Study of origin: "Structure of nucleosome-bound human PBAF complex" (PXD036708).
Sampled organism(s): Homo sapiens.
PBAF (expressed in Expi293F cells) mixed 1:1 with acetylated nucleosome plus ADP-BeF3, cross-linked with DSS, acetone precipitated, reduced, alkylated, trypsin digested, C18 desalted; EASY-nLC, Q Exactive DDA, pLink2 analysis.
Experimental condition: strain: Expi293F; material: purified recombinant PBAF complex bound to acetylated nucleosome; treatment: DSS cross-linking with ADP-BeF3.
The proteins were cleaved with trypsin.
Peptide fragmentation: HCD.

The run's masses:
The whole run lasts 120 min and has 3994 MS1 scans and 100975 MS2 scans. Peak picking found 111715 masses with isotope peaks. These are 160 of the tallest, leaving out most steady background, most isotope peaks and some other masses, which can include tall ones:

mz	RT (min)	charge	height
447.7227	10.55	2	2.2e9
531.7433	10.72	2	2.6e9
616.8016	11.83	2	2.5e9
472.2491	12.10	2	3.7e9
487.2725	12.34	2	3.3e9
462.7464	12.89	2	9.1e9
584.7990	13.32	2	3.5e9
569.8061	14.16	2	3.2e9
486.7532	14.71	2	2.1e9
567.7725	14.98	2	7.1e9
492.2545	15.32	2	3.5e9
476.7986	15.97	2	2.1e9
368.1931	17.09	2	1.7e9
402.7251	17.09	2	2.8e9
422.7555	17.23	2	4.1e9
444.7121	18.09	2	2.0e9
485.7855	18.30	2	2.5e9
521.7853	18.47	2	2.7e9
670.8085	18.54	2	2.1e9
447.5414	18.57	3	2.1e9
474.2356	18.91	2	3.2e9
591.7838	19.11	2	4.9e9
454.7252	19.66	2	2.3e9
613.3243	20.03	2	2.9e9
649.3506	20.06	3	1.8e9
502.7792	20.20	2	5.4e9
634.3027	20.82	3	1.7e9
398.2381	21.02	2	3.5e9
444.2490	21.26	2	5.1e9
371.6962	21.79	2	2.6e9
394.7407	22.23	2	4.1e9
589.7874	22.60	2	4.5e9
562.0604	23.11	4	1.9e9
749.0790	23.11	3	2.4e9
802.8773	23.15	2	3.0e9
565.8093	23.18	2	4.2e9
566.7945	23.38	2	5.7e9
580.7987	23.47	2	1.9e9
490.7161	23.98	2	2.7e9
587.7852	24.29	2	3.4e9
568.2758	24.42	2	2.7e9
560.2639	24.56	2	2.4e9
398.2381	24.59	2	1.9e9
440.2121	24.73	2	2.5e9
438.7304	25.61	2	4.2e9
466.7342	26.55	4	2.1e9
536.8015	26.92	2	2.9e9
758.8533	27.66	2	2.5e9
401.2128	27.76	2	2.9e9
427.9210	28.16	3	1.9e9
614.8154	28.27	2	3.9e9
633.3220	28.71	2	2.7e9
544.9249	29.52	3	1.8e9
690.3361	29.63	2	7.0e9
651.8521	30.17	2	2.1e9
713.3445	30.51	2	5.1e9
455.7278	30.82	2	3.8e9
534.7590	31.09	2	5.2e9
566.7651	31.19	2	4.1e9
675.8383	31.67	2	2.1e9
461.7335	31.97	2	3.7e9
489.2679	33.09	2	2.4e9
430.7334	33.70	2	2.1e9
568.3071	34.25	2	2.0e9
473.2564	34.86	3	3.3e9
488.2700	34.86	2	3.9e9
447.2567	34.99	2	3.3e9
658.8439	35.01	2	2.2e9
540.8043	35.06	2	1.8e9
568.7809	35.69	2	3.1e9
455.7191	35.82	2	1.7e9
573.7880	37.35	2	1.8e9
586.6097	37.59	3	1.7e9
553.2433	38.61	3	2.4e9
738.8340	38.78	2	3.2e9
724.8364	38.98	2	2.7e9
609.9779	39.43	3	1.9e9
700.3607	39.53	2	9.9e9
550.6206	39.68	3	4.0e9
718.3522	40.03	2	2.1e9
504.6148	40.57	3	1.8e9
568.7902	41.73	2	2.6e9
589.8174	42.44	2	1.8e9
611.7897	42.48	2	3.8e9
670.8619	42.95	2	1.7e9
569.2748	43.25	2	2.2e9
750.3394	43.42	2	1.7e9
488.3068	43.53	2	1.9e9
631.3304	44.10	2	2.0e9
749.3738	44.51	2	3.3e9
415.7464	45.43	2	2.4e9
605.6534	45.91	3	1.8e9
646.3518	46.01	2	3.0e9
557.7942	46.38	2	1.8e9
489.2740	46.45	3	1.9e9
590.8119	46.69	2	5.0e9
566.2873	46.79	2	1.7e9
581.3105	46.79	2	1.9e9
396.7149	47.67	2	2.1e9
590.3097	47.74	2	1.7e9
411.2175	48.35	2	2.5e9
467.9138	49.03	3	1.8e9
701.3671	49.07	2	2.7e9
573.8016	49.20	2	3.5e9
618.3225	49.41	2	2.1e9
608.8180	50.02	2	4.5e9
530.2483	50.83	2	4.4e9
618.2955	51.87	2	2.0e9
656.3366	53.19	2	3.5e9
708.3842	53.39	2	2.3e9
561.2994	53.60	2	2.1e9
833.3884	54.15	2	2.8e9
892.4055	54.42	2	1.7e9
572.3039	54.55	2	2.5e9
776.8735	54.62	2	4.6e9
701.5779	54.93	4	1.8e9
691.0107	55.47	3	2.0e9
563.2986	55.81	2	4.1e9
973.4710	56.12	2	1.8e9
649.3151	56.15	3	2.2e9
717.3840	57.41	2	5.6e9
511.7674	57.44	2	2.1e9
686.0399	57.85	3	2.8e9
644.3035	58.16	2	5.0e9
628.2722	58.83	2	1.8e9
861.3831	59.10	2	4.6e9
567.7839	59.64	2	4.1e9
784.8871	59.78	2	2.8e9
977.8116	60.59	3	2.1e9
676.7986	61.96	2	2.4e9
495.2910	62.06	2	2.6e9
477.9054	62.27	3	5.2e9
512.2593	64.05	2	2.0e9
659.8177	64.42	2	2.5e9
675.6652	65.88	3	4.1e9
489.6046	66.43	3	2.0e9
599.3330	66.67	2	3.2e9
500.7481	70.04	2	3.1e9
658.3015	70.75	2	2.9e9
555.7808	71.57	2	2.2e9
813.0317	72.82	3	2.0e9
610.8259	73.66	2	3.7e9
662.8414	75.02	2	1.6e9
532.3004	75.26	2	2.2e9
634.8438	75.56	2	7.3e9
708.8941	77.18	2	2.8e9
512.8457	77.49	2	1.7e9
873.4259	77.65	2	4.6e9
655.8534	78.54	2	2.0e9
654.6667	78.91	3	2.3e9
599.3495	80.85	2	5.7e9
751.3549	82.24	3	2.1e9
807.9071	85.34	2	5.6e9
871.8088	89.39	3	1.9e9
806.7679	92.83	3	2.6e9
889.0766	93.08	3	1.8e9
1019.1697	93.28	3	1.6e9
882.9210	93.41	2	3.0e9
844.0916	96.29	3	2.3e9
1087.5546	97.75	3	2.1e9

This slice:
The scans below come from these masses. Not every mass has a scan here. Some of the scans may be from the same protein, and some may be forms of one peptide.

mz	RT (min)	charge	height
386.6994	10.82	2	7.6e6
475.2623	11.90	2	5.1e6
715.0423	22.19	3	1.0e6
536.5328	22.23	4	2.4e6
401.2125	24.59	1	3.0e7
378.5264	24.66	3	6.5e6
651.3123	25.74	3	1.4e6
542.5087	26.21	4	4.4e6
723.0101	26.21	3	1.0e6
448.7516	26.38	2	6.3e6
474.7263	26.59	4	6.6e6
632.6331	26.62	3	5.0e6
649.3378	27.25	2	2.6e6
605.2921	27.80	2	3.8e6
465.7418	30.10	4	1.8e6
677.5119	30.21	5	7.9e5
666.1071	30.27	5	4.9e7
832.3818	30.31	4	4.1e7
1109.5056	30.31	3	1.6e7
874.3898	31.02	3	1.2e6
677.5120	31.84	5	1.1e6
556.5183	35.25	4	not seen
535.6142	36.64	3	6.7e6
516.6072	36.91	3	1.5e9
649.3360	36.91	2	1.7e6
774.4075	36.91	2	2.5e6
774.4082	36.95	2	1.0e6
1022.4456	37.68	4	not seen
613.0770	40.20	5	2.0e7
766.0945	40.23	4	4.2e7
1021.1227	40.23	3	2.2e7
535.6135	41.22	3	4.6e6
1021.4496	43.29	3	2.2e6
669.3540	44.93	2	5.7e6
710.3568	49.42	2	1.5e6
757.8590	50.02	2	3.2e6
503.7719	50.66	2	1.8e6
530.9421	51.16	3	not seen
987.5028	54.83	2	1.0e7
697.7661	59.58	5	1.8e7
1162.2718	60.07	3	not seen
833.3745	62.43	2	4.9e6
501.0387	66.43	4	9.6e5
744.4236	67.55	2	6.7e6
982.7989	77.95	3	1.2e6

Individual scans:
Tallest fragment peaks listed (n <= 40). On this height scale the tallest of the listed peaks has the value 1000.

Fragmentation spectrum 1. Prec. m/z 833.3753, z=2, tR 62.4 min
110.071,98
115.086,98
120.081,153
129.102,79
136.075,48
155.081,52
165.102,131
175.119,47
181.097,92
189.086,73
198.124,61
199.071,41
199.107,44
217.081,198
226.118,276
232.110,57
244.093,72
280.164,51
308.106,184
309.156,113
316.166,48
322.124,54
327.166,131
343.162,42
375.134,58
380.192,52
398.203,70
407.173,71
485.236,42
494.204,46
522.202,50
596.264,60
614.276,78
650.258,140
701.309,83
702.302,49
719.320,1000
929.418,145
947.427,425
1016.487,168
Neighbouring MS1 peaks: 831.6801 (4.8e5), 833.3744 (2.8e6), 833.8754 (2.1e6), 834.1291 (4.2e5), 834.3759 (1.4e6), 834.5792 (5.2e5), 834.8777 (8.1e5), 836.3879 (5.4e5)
Leading candidate: FC[+57.0215]VDQPTVPQTASES
Probability correct: 99%
Protein: B-cell CLL/lymphoma 7 protein family member B (BCL7B, Q9BQE9)
Explained peaks:
F immonium 120.081
internal-PT-18 181.097
internal-QP-28 198.124
internal-PT 199.107
y2-18 217.081
internal-QP 226.118
internal-DQ 244.093
b2 308.106
internal-QPT-18 309.156
y3 322.124
internal-QPT 327.166
internal-VDQ 343.162
internal-C[+57.0215]VD 375.134
internal-PQTA 398.203
b3 407.173
internal-PQTAS 485.236
y5 494.204
b4 522.202
internal-PQTASE 614.276
b5 650.258
y7-18 701.309
y7 719.320
b8-18 929.418
b8 947.427
y10 1016.487

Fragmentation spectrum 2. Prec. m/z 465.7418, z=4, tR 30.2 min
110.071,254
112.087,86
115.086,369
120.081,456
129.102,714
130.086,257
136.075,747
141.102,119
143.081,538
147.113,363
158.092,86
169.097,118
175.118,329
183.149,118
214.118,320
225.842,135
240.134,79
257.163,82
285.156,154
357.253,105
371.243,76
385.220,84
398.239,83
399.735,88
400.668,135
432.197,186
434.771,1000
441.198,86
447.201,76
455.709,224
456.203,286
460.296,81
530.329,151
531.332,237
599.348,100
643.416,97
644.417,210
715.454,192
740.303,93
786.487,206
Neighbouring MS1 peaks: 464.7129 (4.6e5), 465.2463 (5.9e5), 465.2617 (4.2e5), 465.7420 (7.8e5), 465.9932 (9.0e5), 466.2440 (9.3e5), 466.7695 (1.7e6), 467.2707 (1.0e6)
Leading candidate: SD[-18.0106]KHLYEEYVEKPLK
Probability correct: 15%
Also possible: S[-18.0106]DKHLYEEYVEKPLK 15%
Too few site-determining ions to place the modification firmly.
Protein: Bromodomain-containing protein 7 (BRD7, Q9NPI1), if the peptide is right
Explained peaks (first sequence):
H immonium 110.071
y1-18 129.102
y1-17 130.086
Y immonium 136.075
y1 147.113
a3 285.156
y3 357.253
b4-18 432.197

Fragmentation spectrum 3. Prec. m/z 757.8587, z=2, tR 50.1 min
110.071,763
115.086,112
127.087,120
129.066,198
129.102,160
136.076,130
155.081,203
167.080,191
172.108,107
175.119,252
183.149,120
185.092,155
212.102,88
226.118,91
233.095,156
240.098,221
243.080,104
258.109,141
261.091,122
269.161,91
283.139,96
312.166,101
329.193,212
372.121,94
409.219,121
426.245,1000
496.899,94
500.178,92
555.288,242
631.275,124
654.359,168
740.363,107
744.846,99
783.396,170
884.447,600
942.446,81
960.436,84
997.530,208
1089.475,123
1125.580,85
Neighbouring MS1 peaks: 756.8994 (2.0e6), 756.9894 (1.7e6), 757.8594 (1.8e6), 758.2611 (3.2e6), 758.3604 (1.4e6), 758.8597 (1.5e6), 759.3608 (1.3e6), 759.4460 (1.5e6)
Leading candidate: EMEQITEVEPPGR
Probability correct: 99%
Protein: a variant or close relative of Bromodomain-containing protein 7 (BRD7, Q9NPI1)
Explained peaks:
internal-PG-28 127.087
internal-PG 155.081
y1 175.119
a2 233.095
internal-EQ-18 240.098
b2-18 243.080
internal-EQ 258.109
b2 261.091
y3-17 312.166
y3 329.193
b3-18 372.121
y4-17 409.219
y4 426.245
b4-18 500.178
y5 555.288
b5 631.275
y6 654.359
y7 783.396
y8 884.447
b8 960.436
y9 997.530
b9 1089.475
y10 1125.580

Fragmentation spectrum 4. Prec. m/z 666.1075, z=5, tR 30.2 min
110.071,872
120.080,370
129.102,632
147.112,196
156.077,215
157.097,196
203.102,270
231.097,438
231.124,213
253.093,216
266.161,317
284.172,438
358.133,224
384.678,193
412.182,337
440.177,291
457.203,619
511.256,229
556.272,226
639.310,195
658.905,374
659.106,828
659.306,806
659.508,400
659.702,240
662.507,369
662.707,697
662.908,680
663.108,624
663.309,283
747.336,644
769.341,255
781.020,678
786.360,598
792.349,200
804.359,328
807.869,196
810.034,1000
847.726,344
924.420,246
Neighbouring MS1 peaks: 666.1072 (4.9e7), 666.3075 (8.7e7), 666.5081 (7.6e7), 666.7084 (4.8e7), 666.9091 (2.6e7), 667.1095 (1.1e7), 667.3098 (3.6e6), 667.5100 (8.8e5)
Leading candidate: VGGNEVTELSTGSSGHDSSLFEDKNDHDKHK
Probability correct: 90%
Protein: Bromodomain-containing protein 7 (BRD7, Q9NPI1)
Explained peaks:
H immonium 110.071
F immonium 120.080
a2 129.102
y1 147.112
b2 157.097
internal-TE-28 203.102
internal-TE 231.097
internal-HD 253.093
y2-18 266.161
y2 284.172
internal-GGNE 358.133
b5-17 440.177
b5 457.203
y8(2+) 511.256
b6 556.272
b7-18 639.310
p-18(5+) 662.507
p-17(5+) 662.707
p-17(5+)+i 662.908
p-17(5+)+2i 663.108
p-17(5+)+3i 663.309
y20(3+) 747.336
b8-17 769.341
y21(3+) 781.020
b8 786.360
y22(3+) 810.034
y23(3+) 847.726
y25(3+) 924.420

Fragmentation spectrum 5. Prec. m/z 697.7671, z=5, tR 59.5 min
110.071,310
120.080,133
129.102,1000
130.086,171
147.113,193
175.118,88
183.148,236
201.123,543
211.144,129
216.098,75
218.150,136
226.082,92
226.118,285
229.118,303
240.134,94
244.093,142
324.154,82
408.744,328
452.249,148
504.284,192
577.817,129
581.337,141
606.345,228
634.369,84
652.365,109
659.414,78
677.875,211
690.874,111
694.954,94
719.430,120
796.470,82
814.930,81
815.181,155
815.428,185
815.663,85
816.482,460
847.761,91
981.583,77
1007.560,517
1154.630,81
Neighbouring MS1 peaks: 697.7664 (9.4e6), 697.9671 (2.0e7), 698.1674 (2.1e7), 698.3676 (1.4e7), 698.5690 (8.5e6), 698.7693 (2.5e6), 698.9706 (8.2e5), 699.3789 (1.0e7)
Leading candidate: VENEAEKDLQC[+57.0215]HAPVRLDLPPEKPLTSSLAK
Probability correct: 90%
Protein: Bromodomain-containing protein 7 (BRD7, Q9NPI1)
Explained peaks:
H immonium 110.071
y1-18 129.102
y1-17 130.086
y1 147.113
a2 201.123
y2 218.150
b2 229.118
internal-PPE 324.154
y8(2+) 408.744
internal-PPEK 452.249
internal-PVRLD 581.337
y6 606.345
y12(2+) 634.369
y7 719.430
y8 816.482

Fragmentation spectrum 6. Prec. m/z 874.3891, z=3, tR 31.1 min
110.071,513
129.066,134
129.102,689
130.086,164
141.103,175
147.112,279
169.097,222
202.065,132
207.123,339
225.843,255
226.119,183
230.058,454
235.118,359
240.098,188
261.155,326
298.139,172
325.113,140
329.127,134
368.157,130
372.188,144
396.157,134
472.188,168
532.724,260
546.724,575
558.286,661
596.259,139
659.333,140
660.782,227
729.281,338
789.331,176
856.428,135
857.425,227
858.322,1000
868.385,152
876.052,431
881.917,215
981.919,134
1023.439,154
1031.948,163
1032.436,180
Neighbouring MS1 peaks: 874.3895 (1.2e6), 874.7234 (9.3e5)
Leading candidate: M[+15.9949]QVDQ[-17.0265]EEPHVEEQQQQTPAENK
Probability correct: 15%
Also possible: M[+15.9949]Q[-17.0265]VDQEEPHVEEQQQQTPAENK 15%
Too few site-determining ions to place the modification firmly.
Protein: Heat shock 70 kDa protein 4 (HSPA4, P34932), if the peptide is right
Explained peaks (first sequence):
H immonium 110.071
y1-18 129.102
y1-17 130.086
y1 147.112
y2 261.155
internal-PAE 298.139
y3-18 372.188
b4-18 472.188
y5 558.286
y6 659.333
p-18(3+) 868.385
y15(2+) 881.917
b17(2+) 1032.436

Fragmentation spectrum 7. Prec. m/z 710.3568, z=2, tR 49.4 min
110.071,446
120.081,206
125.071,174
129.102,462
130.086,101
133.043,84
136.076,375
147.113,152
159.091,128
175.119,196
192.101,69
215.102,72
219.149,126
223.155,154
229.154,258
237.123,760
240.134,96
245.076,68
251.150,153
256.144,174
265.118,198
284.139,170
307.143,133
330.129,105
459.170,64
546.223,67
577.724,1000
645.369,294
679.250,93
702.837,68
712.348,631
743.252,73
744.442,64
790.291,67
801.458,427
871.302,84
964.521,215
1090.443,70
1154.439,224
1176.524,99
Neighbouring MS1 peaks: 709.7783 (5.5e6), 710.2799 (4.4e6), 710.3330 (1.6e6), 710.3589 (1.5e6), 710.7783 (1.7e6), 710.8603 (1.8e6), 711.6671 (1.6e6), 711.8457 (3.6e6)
Leading candidate: unidentified

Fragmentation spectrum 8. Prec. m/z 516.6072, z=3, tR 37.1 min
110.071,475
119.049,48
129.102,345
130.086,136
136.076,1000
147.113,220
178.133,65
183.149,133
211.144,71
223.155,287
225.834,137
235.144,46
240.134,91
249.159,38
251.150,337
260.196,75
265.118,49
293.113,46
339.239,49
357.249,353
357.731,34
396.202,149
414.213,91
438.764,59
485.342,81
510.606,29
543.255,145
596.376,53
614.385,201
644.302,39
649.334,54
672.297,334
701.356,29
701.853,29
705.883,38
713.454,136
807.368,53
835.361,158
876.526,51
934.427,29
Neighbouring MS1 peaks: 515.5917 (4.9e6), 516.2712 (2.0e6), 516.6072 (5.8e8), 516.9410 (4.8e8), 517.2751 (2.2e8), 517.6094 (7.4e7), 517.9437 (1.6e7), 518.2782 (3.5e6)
Leading candidate: HLYEEYVEKPLK
Probability correct: 99%
Protein: Bromodomain-containing protein 7 (BRD7, Q9NPI1)
Explained peaks:
H immonium 110.071
y1-18 129.102
y1-17 130.086
Y immonium 136.076
y1 147.113
internal-PL-28 183.149
internal-PL 211.144
a2 223.155
b2 251.150
y2 260.196
internal-YE-28 265.118
internal-YE 293.113
y3-18 339.239
y3 357.249
b3-18 396.202
b3 414.213
y7(2+) 438.764
y4 485.342
p-18(3+) 510.606
b4 543.255
y5-18 596.376
y5 614.385
a5 644.302
y10(2+) 649.334
b5 672.297
b11(2+) 701.356
b11(2+)+i 701.853
y11(2+) 705.883
y6 713.454
a6 807.368
b6 835.361
y7 876.526
b7 934.427

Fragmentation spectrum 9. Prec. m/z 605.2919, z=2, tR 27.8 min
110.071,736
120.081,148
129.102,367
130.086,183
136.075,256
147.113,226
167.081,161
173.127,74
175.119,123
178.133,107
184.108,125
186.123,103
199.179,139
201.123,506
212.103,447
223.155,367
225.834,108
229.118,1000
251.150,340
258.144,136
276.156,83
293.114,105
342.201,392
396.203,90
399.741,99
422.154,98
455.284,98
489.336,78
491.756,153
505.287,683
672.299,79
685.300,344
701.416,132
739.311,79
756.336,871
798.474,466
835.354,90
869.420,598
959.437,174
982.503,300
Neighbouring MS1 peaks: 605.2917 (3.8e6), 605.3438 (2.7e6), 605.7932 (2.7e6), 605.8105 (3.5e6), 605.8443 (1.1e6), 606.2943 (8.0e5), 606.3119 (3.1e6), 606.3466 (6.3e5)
Relative to scan 8, this peptide measures about 338.23 Da lighter. The peaks in common include scan 8's b2, b5, b6 and y1. Shifted by that mass: scan 8's y5 to 276.156 (y2 here).
Leading candidate: HLYEEYVEK
Probability correct: 99%
Protein: Bromodomain-containing protein 7 (BRD7, Q9NPI1)
Explained peaks:
H immonium 110.071
y1-18 129.102
y1-17 130.086
Y immonium 136.075
y1 147.113
a2 223.155
b2 251.150
y2-18 258.144
y2 276.156
b3-18 396.203
internal-YEE 422.154
b5 672.299
b6 835.354
y7 959.437

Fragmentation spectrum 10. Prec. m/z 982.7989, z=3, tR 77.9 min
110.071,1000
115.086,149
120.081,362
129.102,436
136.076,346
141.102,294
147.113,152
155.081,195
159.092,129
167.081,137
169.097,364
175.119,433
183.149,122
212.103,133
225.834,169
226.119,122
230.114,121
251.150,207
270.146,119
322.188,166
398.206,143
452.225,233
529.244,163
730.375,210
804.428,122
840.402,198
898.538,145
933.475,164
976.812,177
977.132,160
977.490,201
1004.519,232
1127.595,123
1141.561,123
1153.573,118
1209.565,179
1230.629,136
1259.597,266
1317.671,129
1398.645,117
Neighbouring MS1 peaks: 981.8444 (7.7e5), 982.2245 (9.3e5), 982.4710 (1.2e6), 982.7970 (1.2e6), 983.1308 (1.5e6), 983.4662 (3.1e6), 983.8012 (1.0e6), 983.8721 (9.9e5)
Leading candidate: VGGTNPN[+0.9840]GGSFEEVLSSTAHASAQSLAGGSR
Probability correct: 55%
Protein: Tumor protein D53 (TPD52L1, Q16890), if the peptide is right
Explained peaks:
H immonium 110.071
F immonium 120.081
a2 129.102
y1 175.119
internal-NP 212.103
internal-ASA 230.114
y10 933.475
p-18(3+) 976.812
p-17(3+) 977.132
y11 1004.519
y12 1141.561
y24(2+) 1153.573
y26(2+) 1259.597

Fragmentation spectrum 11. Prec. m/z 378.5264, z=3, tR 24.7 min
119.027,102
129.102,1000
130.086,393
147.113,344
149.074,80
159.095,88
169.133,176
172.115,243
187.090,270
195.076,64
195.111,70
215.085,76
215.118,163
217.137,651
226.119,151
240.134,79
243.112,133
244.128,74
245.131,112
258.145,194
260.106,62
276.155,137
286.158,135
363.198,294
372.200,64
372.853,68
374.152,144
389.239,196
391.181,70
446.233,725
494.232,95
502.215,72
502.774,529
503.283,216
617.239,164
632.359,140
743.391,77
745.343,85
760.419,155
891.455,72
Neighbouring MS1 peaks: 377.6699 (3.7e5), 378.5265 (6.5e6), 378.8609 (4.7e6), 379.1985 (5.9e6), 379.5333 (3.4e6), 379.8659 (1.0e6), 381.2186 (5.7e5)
Leading candidate: none found

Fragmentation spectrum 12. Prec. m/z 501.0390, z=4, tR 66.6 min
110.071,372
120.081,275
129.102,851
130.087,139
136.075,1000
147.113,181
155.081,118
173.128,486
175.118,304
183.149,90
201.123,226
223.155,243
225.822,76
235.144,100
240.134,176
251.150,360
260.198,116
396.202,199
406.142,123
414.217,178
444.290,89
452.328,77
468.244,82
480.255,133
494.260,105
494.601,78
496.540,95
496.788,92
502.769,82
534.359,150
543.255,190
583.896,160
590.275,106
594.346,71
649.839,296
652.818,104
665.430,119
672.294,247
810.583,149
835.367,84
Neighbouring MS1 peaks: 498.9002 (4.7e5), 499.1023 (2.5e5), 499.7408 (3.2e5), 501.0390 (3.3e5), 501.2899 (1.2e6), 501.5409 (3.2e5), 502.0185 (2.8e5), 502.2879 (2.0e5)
Against scan 8, the neutral mass is about 453.33 Da heavier. The peaks in common include scan 8's b2, b3, b4, b5, b6, y1 and y2. Shifted by that mass, divided by the ion's charge: scan 8's y3 to 810.583 (y7 here), y7(2+) to 665.430 (y11(2+) here).
Leading candidate: HLYEEYVEKPLKLVLK
Probability correct: 99%
Protein: Bromodomain-containing protein 7 (BRD7, Q9NPI1)
Explained peaks:
H immonium 110.071
y1-18 129.102
y1-17 130.087
Y immonium 136.075
y1 147.113
a2 223.155
b2 251.150
y2 260.198
b3-18 396.202
b3 414.217
p-18(4+) 496.540
p-17(4+) 496.788
y9(2+) 534.359
b4 543.255
y10(2+) 583.896
y11(2+) 665.430
b5 672.294
y7 810.583
b6 835.367

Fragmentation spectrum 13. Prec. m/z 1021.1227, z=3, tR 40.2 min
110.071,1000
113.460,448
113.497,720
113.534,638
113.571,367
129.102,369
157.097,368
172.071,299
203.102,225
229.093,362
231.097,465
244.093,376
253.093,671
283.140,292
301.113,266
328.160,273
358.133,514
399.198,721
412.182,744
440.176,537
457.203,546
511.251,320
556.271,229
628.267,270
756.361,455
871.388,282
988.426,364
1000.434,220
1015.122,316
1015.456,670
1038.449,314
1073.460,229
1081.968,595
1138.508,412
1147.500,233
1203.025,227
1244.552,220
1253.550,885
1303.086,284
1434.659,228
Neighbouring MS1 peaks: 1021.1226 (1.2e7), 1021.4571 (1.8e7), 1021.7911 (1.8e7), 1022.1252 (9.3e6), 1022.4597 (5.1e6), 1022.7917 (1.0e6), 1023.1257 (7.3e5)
Compared with scan 4, this peptide measures about 265.15 Da lighter. The peaks in common include scan 4's b2, b5 and b6.
Leading candidate: VGGNEVTELSTGSSGHDSSLFEDKNDHDK
Probability correct: 99%
Protein: Bromodomain-containing protein 7 (BRD7, Q9NPI1)
Explained peaks:
H immonium 110.071
a2 129.102
b2 157.097
internal-GN 172.071
internal-TE-28 203.102
internal-GGN 229.093
internal-TE 231.097
internal-NE 244.093
internal-HD 253.093
internal-GNE 301.113
b4 328.160
internal-GGNE 358.133
y3 399.198
b5-17 440.176
b5 457.203
b6 556.271
y5 628.267
y6 756.361
y7 871.388
y8 1000.434
p-18(3+) 1015.122
p-17(3+) 1015.456
y19(2+) 1038.449
y20(2+) 1081.968
y21(2+) 1138.508
y9 1147.500
y22(2+) 1203.025
y23-18(2+) 1244.552
y23(2+) 1253.550
y24(2+) 1303.086
y12 1434.659

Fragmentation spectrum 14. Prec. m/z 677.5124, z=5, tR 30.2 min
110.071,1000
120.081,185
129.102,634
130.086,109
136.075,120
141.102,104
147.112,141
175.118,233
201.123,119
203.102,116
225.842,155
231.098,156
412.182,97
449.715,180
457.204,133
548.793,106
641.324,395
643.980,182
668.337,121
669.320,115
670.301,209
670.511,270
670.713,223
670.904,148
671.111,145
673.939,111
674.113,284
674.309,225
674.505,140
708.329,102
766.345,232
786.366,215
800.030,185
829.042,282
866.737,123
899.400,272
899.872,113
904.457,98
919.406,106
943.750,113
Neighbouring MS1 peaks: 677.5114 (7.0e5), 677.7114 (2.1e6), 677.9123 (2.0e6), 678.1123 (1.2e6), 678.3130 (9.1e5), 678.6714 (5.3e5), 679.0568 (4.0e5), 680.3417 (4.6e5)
Leading candidate: no reliable match

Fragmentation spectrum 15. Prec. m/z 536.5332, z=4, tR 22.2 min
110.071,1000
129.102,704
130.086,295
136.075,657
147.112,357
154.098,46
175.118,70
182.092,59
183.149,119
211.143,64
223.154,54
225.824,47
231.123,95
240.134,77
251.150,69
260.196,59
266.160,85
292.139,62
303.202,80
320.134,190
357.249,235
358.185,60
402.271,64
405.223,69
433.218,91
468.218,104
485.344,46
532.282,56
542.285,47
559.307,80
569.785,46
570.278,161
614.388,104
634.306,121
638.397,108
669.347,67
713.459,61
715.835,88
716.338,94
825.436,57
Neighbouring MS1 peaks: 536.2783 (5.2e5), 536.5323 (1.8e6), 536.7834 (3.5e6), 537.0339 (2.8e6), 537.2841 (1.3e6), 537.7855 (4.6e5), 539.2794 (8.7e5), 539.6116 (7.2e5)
Compared with scan 8, this peptide measures about 595.30 Da heavier. The peaks in common include that scan's y1, y2, y3, y4, y5 and y6.
Leading candidate: HKSDKHLYEEYVEKPLK
Probability correct: 99%
Protein: Bromodomain-containing protein 7 (BRD7, Q9NPI1)
Explained peaks:
H immonium 110.071
y1-18 129.102
y1-17 130.086
Y immonium 136.075
y1 147.112
internal-PL-28 183.149
internal-PL 211.143
internal-HL-28 223.154
internal-HL 251.150
y2 260.196
b2 266.160
y3 357.249
b6-18(2+) 358.185
b4 468.218
y4 485.344
p-17(4+) 532.282
y13(3+) 559.307
b9(2+) 569.785
y5 614.388
b10(2+) 634.306
y6 713.459
b11(2+) 715.835
b6-17 716.338

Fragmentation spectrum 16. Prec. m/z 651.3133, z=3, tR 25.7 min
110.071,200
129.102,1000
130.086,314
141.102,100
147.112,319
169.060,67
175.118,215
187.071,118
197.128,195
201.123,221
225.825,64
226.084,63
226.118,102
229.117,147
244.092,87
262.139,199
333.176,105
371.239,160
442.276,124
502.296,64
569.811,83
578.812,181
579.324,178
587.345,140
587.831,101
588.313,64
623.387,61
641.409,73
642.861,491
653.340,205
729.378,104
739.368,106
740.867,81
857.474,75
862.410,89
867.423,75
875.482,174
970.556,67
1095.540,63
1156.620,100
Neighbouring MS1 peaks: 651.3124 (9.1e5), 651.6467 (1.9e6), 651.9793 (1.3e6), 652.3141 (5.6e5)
Leading candidate: VENEAEK[+57.0215]DLQC[+57.0215]HAPVR
Probability correct: 60%
Also possible: VENEAE[+57.0215]KDLQC[+57.0215]HAPVR 10%
Too few site-determining ions to place the modification firmly.
Protein: Bromodomain-containing protein 7 (BRD7, Q9NPI1), if the peptide is right
Explained peaks (first sequence):
H immonium 110.071
y1 175.118
a2 201.123
b2 229.117
y3 371.239
y4 442.276
y6 739.368
y12(2+) 740.867
y14(2+) 862.410
y7 867.423
y9 1095.540

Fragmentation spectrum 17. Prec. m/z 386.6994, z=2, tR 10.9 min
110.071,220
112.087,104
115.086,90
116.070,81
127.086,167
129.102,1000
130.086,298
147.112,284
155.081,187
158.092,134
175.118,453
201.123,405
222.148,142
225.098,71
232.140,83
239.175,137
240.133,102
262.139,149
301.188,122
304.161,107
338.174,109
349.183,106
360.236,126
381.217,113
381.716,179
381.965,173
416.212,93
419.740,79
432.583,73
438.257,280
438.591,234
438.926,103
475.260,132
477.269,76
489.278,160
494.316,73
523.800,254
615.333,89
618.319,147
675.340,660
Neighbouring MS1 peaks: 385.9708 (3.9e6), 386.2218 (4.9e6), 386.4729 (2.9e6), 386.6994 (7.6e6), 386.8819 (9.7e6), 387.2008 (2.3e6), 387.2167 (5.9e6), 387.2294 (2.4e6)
Leading candidate: PGEEKGR
Probability correct: 99%
Protein: Bromodomain-containing protein 7 (BRD7, Q9NPI1)
Explained peaks:
R-17 immonium 112.087
a2 127.086
b2 155.081
y1-17 158.092
y1 175.118
y2 232.140
y6(2+) 338.174
y3 360.236
y4 489.278
y5 618.319
y6 675.340

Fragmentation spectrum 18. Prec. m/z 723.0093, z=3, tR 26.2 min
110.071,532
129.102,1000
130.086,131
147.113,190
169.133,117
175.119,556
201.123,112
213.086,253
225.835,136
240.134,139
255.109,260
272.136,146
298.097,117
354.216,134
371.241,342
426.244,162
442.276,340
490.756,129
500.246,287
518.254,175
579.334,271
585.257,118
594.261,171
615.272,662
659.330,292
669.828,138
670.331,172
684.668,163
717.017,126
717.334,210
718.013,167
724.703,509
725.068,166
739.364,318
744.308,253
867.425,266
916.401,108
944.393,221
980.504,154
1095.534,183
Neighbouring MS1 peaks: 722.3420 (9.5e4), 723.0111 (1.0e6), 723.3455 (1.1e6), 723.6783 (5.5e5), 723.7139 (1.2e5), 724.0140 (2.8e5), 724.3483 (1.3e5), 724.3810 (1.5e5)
Leading candidate: DRVEN[+0.9840]EAEKDLQC[+57.0215]HAPVR
Probability correct: 99%
Protein: Bromodomain-containing protein 7 (BRD7, Q9NPI1)
Explained peaks:
H immonium 110.071
y1 175.119
b2-17 255.109
b2 272.136
internal-C[+57.0215]H 298.097
y3-17 354.216
y3 371.241
y4 442.276
y8(2+) 490.756
b4 500.246
y5 579.334
b10-18(2+) 585.257
b10(2+) 594.261
b5 615.272
y17(3+) 684.668
p-17(3+) 717.334
y6 739.364
b6 744.308
y7 867.425
a8 916.401
b8 944.393
y8 980.504
y9 1095.534

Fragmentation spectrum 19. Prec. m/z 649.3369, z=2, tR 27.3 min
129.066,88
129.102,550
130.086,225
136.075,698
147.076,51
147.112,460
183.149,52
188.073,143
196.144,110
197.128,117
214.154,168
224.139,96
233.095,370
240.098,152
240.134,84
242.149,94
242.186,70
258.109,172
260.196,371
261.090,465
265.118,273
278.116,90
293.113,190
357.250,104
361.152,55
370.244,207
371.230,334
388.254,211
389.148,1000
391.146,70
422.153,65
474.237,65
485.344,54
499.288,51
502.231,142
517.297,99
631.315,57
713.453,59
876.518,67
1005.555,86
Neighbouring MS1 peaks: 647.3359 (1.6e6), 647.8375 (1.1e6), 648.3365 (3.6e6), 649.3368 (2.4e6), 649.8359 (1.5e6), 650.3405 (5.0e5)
Relative to scan 8, the neutral mass is about 250.14 Da lighter. Recurring here: that scan's y1, y2, y3, y4, y6 and y7. Moved by the same mass: scan 8's b4 to 293.113 (b2 here), b5 to 422.153 (b3 here).
Leading candidate: YEEYVEKPLK
Probability correct: 99%
Protein: Bromodomain-containing protein 7 (BRD7, Q9NPI1)
Explained peaks:
y1-18 129.102
y1-17 130.086
Y immonium 136.075
y1 147.112
y2-18 242.186
y2 260.196
a2 265.118
b2 293.113
y3 357.250
b3 422.153
y4 485.344
y6 713.453
y7 876.518
y8 1005.555

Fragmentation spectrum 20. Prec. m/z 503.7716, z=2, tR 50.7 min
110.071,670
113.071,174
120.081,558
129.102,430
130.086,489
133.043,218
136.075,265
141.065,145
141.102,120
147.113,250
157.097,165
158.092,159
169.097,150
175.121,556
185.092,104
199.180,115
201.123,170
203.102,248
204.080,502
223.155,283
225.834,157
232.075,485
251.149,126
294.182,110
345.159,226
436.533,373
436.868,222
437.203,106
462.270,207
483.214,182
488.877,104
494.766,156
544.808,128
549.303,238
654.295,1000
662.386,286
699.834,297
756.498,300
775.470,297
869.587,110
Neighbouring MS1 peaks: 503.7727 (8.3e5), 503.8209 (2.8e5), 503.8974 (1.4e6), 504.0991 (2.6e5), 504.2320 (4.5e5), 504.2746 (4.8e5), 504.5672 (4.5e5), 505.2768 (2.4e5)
Leading candidate: C[+57.0215]AILSPAFK
Probability correct: 99%
Protein: Heat shock 70 kDa protein 4 (HSPA4, P34932) (or a close relative)
Explained peaks:
F immonium 120.081
y1-18 129.102
y1-17 130.086
a1 133.043
y1 147.113
a2 204.080
b2 232.075
y2 294.182
b3 345.159
y4 462.270
p-18(2+) 494.766
y5 549.303
y6 662.386
y7 775.470

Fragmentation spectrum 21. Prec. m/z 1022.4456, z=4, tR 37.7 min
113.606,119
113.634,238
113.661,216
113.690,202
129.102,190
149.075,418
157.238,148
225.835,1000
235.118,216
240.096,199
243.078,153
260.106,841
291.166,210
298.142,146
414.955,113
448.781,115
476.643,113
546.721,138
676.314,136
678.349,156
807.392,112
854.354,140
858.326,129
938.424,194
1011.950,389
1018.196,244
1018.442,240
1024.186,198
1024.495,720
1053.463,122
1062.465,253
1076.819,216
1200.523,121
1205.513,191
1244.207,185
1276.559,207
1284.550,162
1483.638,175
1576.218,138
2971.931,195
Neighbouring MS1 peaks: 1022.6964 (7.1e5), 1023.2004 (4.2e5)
Leading candidate: MQVDQEEPHVEEQQQQTPAENKAESEEMETSQAGSK
Probability correct: 90%
Protein: Heat shock 70 kDa protein 4 (HSPA4, P34932)
Explained peaks:
y1-18 129.102
b2-17 243.078
b2 260.106
y3 291.166
internal-PAE 298.142
y7 678.349
y8 807.392
b14(2+) 854.354
y9 938.424
y19(2+) 1011.950
p-17(4+) 1018.196
p-17(4+)+i 1018.442
y20-18(2+) 1053.463
y20(2+) 1062.465
y34(3+) 1276.559
y14 1483.638

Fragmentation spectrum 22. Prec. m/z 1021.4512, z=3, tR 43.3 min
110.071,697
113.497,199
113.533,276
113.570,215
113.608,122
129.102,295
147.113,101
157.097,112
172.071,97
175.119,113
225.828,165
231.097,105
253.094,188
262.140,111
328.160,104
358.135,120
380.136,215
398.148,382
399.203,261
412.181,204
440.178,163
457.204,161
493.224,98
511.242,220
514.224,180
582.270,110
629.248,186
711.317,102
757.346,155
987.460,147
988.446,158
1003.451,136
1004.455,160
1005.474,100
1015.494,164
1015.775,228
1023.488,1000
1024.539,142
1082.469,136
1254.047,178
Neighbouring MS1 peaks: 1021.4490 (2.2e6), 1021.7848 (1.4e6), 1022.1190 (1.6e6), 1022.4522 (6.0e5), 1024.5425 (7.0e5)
Compared with scan 13, this peptide measures about 0.99 Da heavier. The peaks in common include that scan's b2, b4, b5 and y3. Moved by the same mass, divided by the ion's charge: that scan's y5 to 629.248, y6 to 757.346, y20(2+) to 1082.469, y23(2+) to 1254.047.
Leading candidate: VGGNEVTELSTGSSGHDSSLFEDKN[+0.9840]DHDK
Probability correct: 90%
Protein: Bromodomain-containing protein 7 (BRD7, Q9NPI1)
Explained peaks:
H immonium 110.071
a2 129.102
y1 147.113
b2 157.097
y2 262.140
b4 328.160
internal-GGNE 358.135
y3 399.203
b5-17 440.178
b5 457.204
y4 514.224
y5 629.248
y6 757.346
p-17(3+) 1015.775
y20(2+) 1082.469
y23(2+) 1254.047

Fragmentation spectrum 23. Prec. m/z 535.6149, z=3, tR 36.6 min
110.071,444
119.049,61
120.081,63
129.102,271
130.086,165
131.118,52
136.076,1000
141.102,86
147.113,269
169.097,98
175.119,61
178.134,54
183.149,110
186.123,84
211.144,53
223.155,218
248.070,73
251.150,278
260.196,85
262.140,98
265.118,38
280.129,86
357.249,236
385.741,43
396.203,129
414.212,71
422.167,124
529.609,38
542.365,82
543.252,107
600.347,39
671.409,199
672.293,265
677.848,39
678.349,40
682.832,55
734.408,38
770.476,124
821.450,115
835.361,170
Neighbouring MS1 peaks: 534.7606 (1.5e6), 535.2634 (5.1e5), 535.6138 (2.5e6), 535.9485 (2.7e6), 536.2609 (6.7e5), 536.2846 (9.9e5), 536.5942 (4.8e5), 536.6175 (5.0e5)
Relative to scan 8, the neutral mass is about 57.02 Da heavier. Shared peaks include that scan's b2, b3, b4, b5, b6, y1, y2 and y3. Moved by the same mass, divided by the ion's charge: scan 8's y4 to 542.365, y5 to 671.409, y6 to 770.476, y10(2+) to 677.848.
Leading candidate: HLYEEYVEK[+57.0215]PLK
Probability correct: 90%
Protein: Bromodomain-containing protein 7 (BRD7, Q9NPI1)
Explained peaks:
H immonium 110.071
y1-18 129.102
y1-17 130.086
Y immonium 136.076
y1 147.113
internal-PL-28 183.149
internal-PL 211.144
a2 223.155
b2 251.150
y2 260.196
y3 357.249
y6(2+) 385.741
b3-18 396.203
b3 414.212
p-18(3+) 529.609
y4 542.365
b4 543.252
y5 671.409
b5 672.293
y10(2+) 677.848
y10(2+)+i 678.349
y6 770.476
b6 835.361

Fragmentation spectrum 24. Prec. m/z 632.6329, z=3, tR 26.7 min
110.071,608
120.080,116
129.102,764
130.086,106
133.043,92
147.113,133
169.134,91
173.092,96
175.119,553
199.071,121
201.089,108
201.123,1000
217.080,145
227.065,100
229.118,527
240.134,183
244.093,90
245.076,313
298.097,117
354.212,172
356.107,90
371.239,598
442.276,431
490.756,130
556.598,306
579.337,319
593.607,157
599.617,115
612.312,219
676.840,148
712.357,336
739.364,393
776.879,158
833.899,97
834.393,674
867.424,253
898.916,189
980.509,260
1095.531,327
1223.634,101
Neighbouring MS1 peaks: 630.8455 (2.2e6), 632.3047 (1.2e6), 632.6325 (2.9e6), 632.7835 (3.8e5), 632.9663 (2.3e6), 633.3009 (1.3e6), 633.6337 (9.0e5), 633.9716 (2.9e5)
Against scan 18, this peptide measures about 271.13 Da lighter. Shared peaks include that scan's y3, y4, y5, y6, y7, y8, y8(2+) and y9. Shifted by that mass: that scan's b4 to 229.118 (b2 here).
Leading candidate: VEN[+0.9840]EAEKDLQC[+57.0215]HAPVR
Probability correct: 99%
Protein: Bromodomain-containing protein 7 (BRD7, Q9NPI1)
Explained peaks:
H immonium 110.071
C(cam) immonium 133.043
internal-EA-28 173.092
y1 175.119
internal-EA 201.089
a2 201.123
internal-EN[+0.9840]-28 217.080
internal-EN[+0.9840]-18 227.065
b2 229.118
internal-EN[+0.9840] 245.076
internal-C[+57.0215]H 298.097
y3-17 354.212
y3 371.239
y4 442.276
y8(2+) 490.756
y14(3+) 556.598
y5 579.337
y10(2+) 612.312
y11(2+) 676.840
y12(2+) 712.357
y6 739.364
y13(2+) 776.879
y14(2+) 834.393
y7 867.424
y15(2+) 898.916
y8 980.509
y9 1095.531
y10 1223.634

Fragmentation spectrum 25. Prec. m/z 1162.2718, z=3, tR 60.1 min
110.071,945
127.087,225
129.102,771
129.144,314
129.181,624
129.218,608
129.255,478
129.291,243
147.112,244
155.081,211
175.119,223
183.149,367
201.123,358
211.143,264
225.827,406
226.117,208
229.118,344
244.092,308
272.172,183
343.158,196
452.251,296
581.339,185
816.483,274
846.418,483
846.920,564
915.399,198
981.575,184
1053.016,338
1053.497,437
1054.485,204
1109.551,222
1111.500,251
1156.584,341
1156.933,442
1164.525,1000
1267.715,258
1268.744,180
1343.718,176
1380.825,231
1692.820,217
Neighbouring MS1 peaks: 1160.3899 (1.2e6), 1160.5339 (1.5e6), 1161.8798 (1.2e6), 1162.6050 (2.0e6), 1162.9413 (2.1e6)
The same neutral mass as scan 5, in a different charge state. Shared peaks include that scan's b2, y1 and y8.
Leading candidate: VENEAEKDLQC[+57.0215]HAPVRLDLPPEKPLTSSLAK
Probability correct: 60%
Protein: Bromodomain-containing protein 7 (BRD7, Q9NPI1), if the peptide is right
Explained peaks:
H immonium 110.071
y1-18 129.102
y1 147.112
a2 201.123
b2 229.118
b3 343.158
internal-PPEK 452.251
internal-PVRLD 581.339
y8 816.483
b8 915.399
b18(2+) 1053.016
b19(2+) 1109.551
p-17(3+) 1156.584
y12 1267.715
y13 1380.825

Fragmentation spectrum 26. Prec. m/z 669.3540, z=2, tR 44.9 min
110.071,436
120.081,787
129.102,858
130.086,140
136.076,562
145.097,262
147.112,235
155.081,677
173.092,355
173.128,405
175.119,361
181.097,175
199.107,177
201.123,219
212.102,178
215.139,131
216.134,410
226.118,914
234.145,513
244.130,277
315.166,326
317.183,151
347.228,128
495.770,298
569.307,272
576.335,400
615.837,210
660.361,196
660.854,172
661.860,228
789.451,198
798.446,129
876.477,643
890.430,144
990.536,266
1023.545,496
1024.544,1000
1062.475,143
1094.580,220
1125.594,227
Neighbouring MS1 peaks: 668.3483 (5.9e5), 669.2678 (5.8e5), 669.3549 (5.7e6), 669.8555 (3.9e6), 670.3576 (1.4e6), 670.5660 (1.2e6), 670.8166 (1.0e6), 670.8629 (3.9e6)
Leading candidate: ATAAFSNVGTAISK
Probability correct: 99%
Protein: Tumor protein D53 (TPD52L1, Q16890)
Explained peaks:
F immonium 120.081
y1-18 129.102
y1-17 130.086
a2 145.097
y1 147.112
b2-18 155.081
b2 173.092
internal-IS-28 173.128
internal-IS 201.123
a3 216.134
b3-18 226.118
y2 234.145
b3 244.130
b4 315.166
y3 347.228
y6 576.335
y8 789.451
y9 876.477
y10 1023.545
y11 1094.580

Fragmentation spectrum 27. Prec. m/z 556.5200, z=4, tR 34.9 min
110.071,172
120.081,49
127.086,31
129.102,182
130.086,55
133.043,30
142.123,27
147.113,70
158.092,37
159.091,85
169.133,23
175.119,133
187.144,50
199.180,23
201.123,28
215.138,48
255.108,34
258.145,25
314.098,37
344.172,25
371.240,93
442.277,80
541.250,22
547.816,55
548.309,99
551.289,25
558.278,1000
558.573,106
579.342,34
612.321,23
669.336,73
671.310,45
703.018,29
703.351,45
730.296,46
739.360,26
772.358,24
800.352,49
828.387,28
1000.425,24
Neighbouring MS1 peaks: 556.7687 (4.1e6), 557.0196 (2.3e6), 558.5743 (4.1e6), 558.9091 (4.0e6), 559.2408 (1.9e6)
Leading candidate: DRVE[+57.0215]NEAEKDLQC[+57.0215]HAPVR
Probability correct: 20%
Also possible: [+57.0215]-DRVENEAEKDLQC[+57.0215]HAPVR 10%
Too few site-determining ions to place the modification firmly.
Protein: Bromodomain-containing protein 7 (BRD7, Q9NPI1), if the peptide is right
Explained peaks (first sequence):
H immonium 110.071
C(cam) immonium 133.043
y1-17 158.092
y1 175.119
b2-17 255.108
y3 371.240
y4 442.277
y5 579.342
y10(2+) 612.321
b5 671.310
y17(3+) 703.351
y6 739.360
a6 772.358
b6 800.352
b8 1000.425

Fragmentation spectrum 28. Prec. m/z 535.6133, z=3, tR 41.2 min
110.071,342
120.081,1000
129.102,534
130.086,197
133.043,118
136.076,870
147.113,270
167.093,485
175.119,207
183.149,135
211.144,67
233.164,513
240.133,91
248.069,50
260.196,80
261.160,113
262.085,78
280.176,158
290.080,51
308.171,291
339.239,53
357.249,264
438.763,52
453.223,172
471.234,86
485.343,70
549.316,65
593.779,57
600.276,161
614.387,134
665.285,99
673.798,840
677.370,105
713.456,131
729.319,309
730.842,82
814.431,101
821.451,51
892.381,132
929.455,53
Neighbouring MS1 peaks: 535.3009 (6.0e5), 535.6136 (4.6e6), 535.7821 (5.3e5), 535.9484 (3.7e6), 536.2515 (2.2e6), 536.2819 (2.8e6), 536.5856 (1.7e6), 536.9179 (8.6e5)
Leading candidate: [+57.0215]-HLYEEYVEKPLK
Probability correct: 35%
Also possible: H[+57.0215]LYEEYVEKPLK 35%
Too few site-determining ions to place the modification firmly.
Protein: Bromodomain-containing protein 7 (BRD7, Q9NPI1), if the peptide is right
Explained peaks (first sequence):
H immonium 110.071
y1-18 129.102
y1-17 130.086
Y immonium 136.076
y1 147.113
a1 167.093
internal-PL-28 183.149
internal-PL 211.144
y2 260.196
a2 280.176
b2 308.171
y3-18 339.239
y3 357.249
y7(2+) 438.763
b3-18 453.223
b3 471.234
y4 485.343
b4 600.276
y5 614.387
y6 713.456
b5 729.319
b6 892.381

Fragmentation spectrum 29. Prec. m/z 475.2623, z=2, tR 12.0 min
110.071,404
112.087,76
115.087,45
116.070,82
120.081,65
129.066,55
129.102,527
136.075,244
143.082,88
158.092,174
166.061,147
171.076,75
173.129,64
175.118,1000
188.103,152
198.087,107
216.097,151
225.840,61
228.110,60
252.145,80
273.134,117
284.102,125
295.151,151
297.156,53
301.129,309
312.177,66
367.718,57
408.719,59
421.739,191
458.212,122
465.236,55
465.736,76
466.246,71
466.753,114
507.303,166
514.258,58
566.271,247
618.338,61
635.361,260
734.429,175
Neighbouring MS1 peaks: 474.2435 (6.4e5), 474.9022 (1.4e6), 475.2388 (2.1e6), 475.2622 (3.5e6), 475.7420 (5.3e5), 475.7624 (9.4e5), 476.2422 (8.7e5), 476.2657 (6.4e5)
Leading candidate: NTVQGFKR
Probability correct: 99%
Protein: Heat shock 70 kDa protein 4 (HSPA4, P34932)
Explained peaks:
R-17 immonium 112.087
F immonium 120.081
y1-17 158.092
y1 175.118
a2 188.103
b2-18 198.087
b2 216.097
b3-18 297.156
y6(2+) 367.718
p-17(2+) 466.753
y4 507.303
y5-17 618.338
y5 635.361
y6 734.429

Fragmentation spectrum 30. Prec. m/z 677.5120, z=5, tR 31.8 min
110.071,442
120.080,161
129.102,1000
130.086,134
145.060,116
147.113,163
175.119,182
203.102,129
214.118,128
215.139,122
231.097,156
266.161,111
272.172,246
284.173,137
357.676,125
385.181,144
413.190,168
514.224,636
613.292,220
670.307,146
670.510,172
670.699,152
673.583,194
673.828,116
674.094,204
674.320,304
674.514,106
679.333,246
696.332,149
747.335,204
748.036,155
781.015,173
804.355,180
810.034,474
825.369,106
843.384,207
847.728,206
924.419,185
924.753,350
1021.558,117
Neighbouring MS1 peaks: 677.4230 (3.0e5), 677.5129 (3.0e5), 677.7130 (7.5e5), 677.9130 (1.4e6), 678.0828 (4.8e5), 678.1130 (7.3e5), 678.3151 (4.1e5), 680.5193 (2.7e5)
Leading candidate: [+57.0215]-VGGNEVTELSTGSSGHDSSLFEDKNDHDKHK
Probability correct: 40%
Protein: Bromodomain-containing protein 7 (BRD7, Q9NPI1), if the peptide is right
Explained peaks:
H immonium 110.071
F immonium 120.080
a1 129.102
y1-17 130.086
internal-GS 145.060
y1 147.113
internal-TE-28 203.102
b2 214.118
internal-TE 231.097
y2-18 266.161
y2 284.173
b4 385.181
b5 514.224
b6 613.292
y17(3+) 670.307
b7-18 696.332
y20(3+) 747.335
y21(3+) 781.015
y22(3+) 810.034
b8-18 825.369
b8 843.384
y23(3+) 847.728
y25(3+) 924.419
y25(3+)+i 924.753

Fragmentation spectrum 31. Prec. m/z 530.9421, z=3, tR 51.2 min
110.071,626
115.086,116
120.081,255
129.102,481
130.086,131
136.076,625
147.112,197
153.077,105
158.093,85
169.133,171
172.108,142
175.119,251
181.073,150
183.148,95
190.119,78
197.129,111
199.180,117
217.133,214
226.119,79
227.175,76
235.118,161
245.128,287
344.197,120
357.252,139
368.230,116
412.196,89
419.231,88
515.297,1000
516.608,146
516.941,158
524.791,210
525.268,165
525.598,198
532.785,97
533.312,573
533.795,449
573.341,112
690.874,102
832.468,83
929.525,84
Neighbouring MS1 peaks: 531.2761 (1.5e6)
Leading candidate: unknown

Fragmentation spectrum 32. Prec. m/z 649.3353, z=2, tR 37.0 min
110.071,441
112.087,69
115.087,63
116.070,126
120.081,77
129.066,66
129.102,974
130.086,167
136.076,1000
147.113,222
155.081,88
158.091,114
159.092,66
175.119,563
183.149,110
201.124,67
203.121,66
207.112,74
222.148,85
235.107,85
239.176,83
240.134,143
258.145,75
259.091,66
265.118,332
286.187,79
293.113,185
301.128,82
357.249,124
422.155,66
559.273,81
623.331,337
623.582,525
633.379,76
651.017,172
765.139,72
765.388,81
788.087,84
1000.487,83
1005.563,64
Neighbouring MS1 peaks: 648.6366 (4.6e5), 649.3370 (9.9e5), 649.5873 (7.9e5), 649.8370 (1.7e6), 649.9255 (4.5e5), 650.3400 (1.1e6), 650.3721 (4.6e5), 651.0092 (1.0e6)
Same precursor as scan 19, but 10 min later. Recurring here: that scan's b2, b3, y1, y3 and y8.
Leading candidate: YEEYVEKPLK
Probability correct: 55%
Protein: Bromodomain-containing protein 7 (BRD7, Q9NPI1), if the peptide is right
Explained peaks:
y1-18 129.102
y1-17 130.086
Y immonium 136.076
y1 147.113
a2 265.118
b2 293.113
y3 357.249
b3 422.155
y8 1005.563

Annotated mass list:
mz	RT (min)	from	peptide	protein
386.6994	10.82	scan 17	PGEEKGR	BRD7
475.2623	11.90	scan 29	NTVQGFKR	HSPA4
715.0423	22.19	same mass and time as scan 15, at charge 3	HKSDKHLYEEYVEKPLK	BRD7
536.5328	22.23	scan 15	HKSDKHLYEEYVEKPLK	BRD7
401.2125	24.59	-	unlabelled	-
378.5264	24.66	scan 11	unlabelled	-
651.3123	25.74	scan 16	VENEAEK[+57.0215]DLQC[+57.0215]HAPVR (uncertain)	BRD7, if the peptide is right
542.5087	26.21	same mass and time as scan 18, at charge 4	DRVEN[+0.9840]EAEKDLQC[+57.0215]HAPVR	BRD7
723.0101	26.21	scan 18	DRVEN[+0.9840]EAEKDLQC[+57.0215]HAPVR	BRD7
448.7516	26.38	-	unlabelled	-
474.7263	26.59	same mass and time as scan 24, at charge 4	VEN[+0.9840]EAEKDLQC[+57.0215]HAPVR	BRD7
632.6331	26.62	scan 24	VEN[+0.9840]EAEKDLQC[+57.0215]HAPVR	BRD7
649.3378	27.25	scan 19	YEEYVEKPLK	BRD7
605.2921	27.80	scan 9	HLYEEYVEK	BRD7
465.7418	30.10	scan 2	SD[-18.0106]KHLYEEYVEKPLK (only a guess)	BRD7, if the peptide is right
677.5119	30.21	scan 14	unlabelled	-
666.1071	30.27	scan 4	VGGNEVTELSTGSSGHDSSLFEDKNDHDKHK	BRD7
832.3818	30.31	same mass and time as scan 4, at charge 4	VGGNEVTELSTGSSGHDSSLFEDKNDHDKHK	BRD7
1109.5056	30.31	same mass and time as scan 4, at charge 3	VGGNEVTELSTGSSGHDSSLFEDKNDHDKHK	BRD7
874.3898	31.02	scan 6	M[+15.9949]QVDQ[-17.0265]EEPHVEEQQQQTPAENK (only a guess)	HSPA4, if the peptide is right
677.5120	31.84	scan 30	[+57.0215]-VGGNEVTELSTGSSGHDSSLFEDKNDHDKHK (only a guess)	BRD7, if the peptide is right
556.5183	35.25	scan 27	DRVE[+57.0215]NEAEKDLQC[+57.0215]HAPVR (only a guess)	BRD7, if the peptide is right
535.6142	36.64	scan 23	HLYEEYVEK[+57.0215]PLK	BRD7
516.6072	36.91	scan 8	HLYEEYVEKPLK	BRD7
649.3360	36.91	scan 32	YEEYVEKPLK (uncertain)	BRD7, if the peptide is right
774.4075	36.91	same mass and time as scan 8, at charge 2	HLYEEYVEKPLK	BRD7
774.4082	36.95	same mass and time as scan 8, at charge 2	HLYEEYVEKPLK	BRD7
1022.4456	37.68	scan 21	MQVDQEEPHVEEQQQQTPAENKAESEEMETSQAGSK	HSPA4
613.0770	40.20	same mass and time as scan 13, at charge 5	VGGNEVTELSTGSSGHDSSLFEDKNDHDK	BRD7
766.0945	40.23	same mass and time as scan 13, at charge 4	VGGNEVTELSTGSSGHDSSLFEDKNDHDK	BRD7
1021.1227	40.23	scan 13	VGGNEVTELSTGSSGHDSSLFEDKNDHDK	BRD7
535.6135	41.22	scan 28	[+57.0215]-HLYEEYVEKPLK (only a guess)	BRD7, if the peptide is right
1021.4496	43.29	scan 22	VGGNEVTELSTGSSGHDSSLFEDKN[+0.9840]DHDK	BRD7
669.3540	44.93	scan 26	ATAAFSNVGTAISK	TPD52L1
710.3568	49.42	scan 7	unlabelled	-
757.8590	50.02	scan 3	EMEQITEVEPPGR	a variant or close relative of BRD7
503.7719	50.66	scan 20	C[+57.0215]AILSPAFK	HSPA4 (or a close relative)
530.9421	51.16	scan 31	unlabelled	-
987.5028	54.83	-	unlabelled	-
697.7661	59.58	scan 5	VENEAEKDLQC[+57.0215]HAPVRLDLPPEKPLTSSLAK	BRD7
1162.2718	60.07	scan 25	VENEAEKDLQC[+57.0215]HAPVRLDLPPEKPLTSSLAK (uncertain)	BRD7, if the peptide is right
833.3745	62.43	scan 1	FC[+57.0215]VDQPTVPQTASES	BCL7B
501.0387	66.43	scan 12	HLYEEYVEKPLKLVLK	BRD7
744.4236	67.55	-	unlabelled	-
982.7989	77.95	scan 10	VGGTNPN[+0.9840]GGSFEEVLSSTAHASAQSLAGGSR (uncertain)	TPD52L1, if the peptide is right

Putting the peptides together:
- Scans 3, 4, 5, 8, 9, 12, 13, 15, 17, 18, 19, 22, 23 and 24: 12 peptides of Bromodomain-containing protein 7 (BRD7, Q9NPI1) or of its close relatives. Scans 2, 16, 25, 27, 28, 30 and 32 may belong here too.
- Scans 20, 21 and 29: 3 peptides of Heat shock 70 kDa protein 4 (HSPA4, P34932). These scans cover residues 62-69, 380-388 and 522-557 of its 840 residues. 1 of the peptides could also come from a close relative. Scan 6 may belong here too.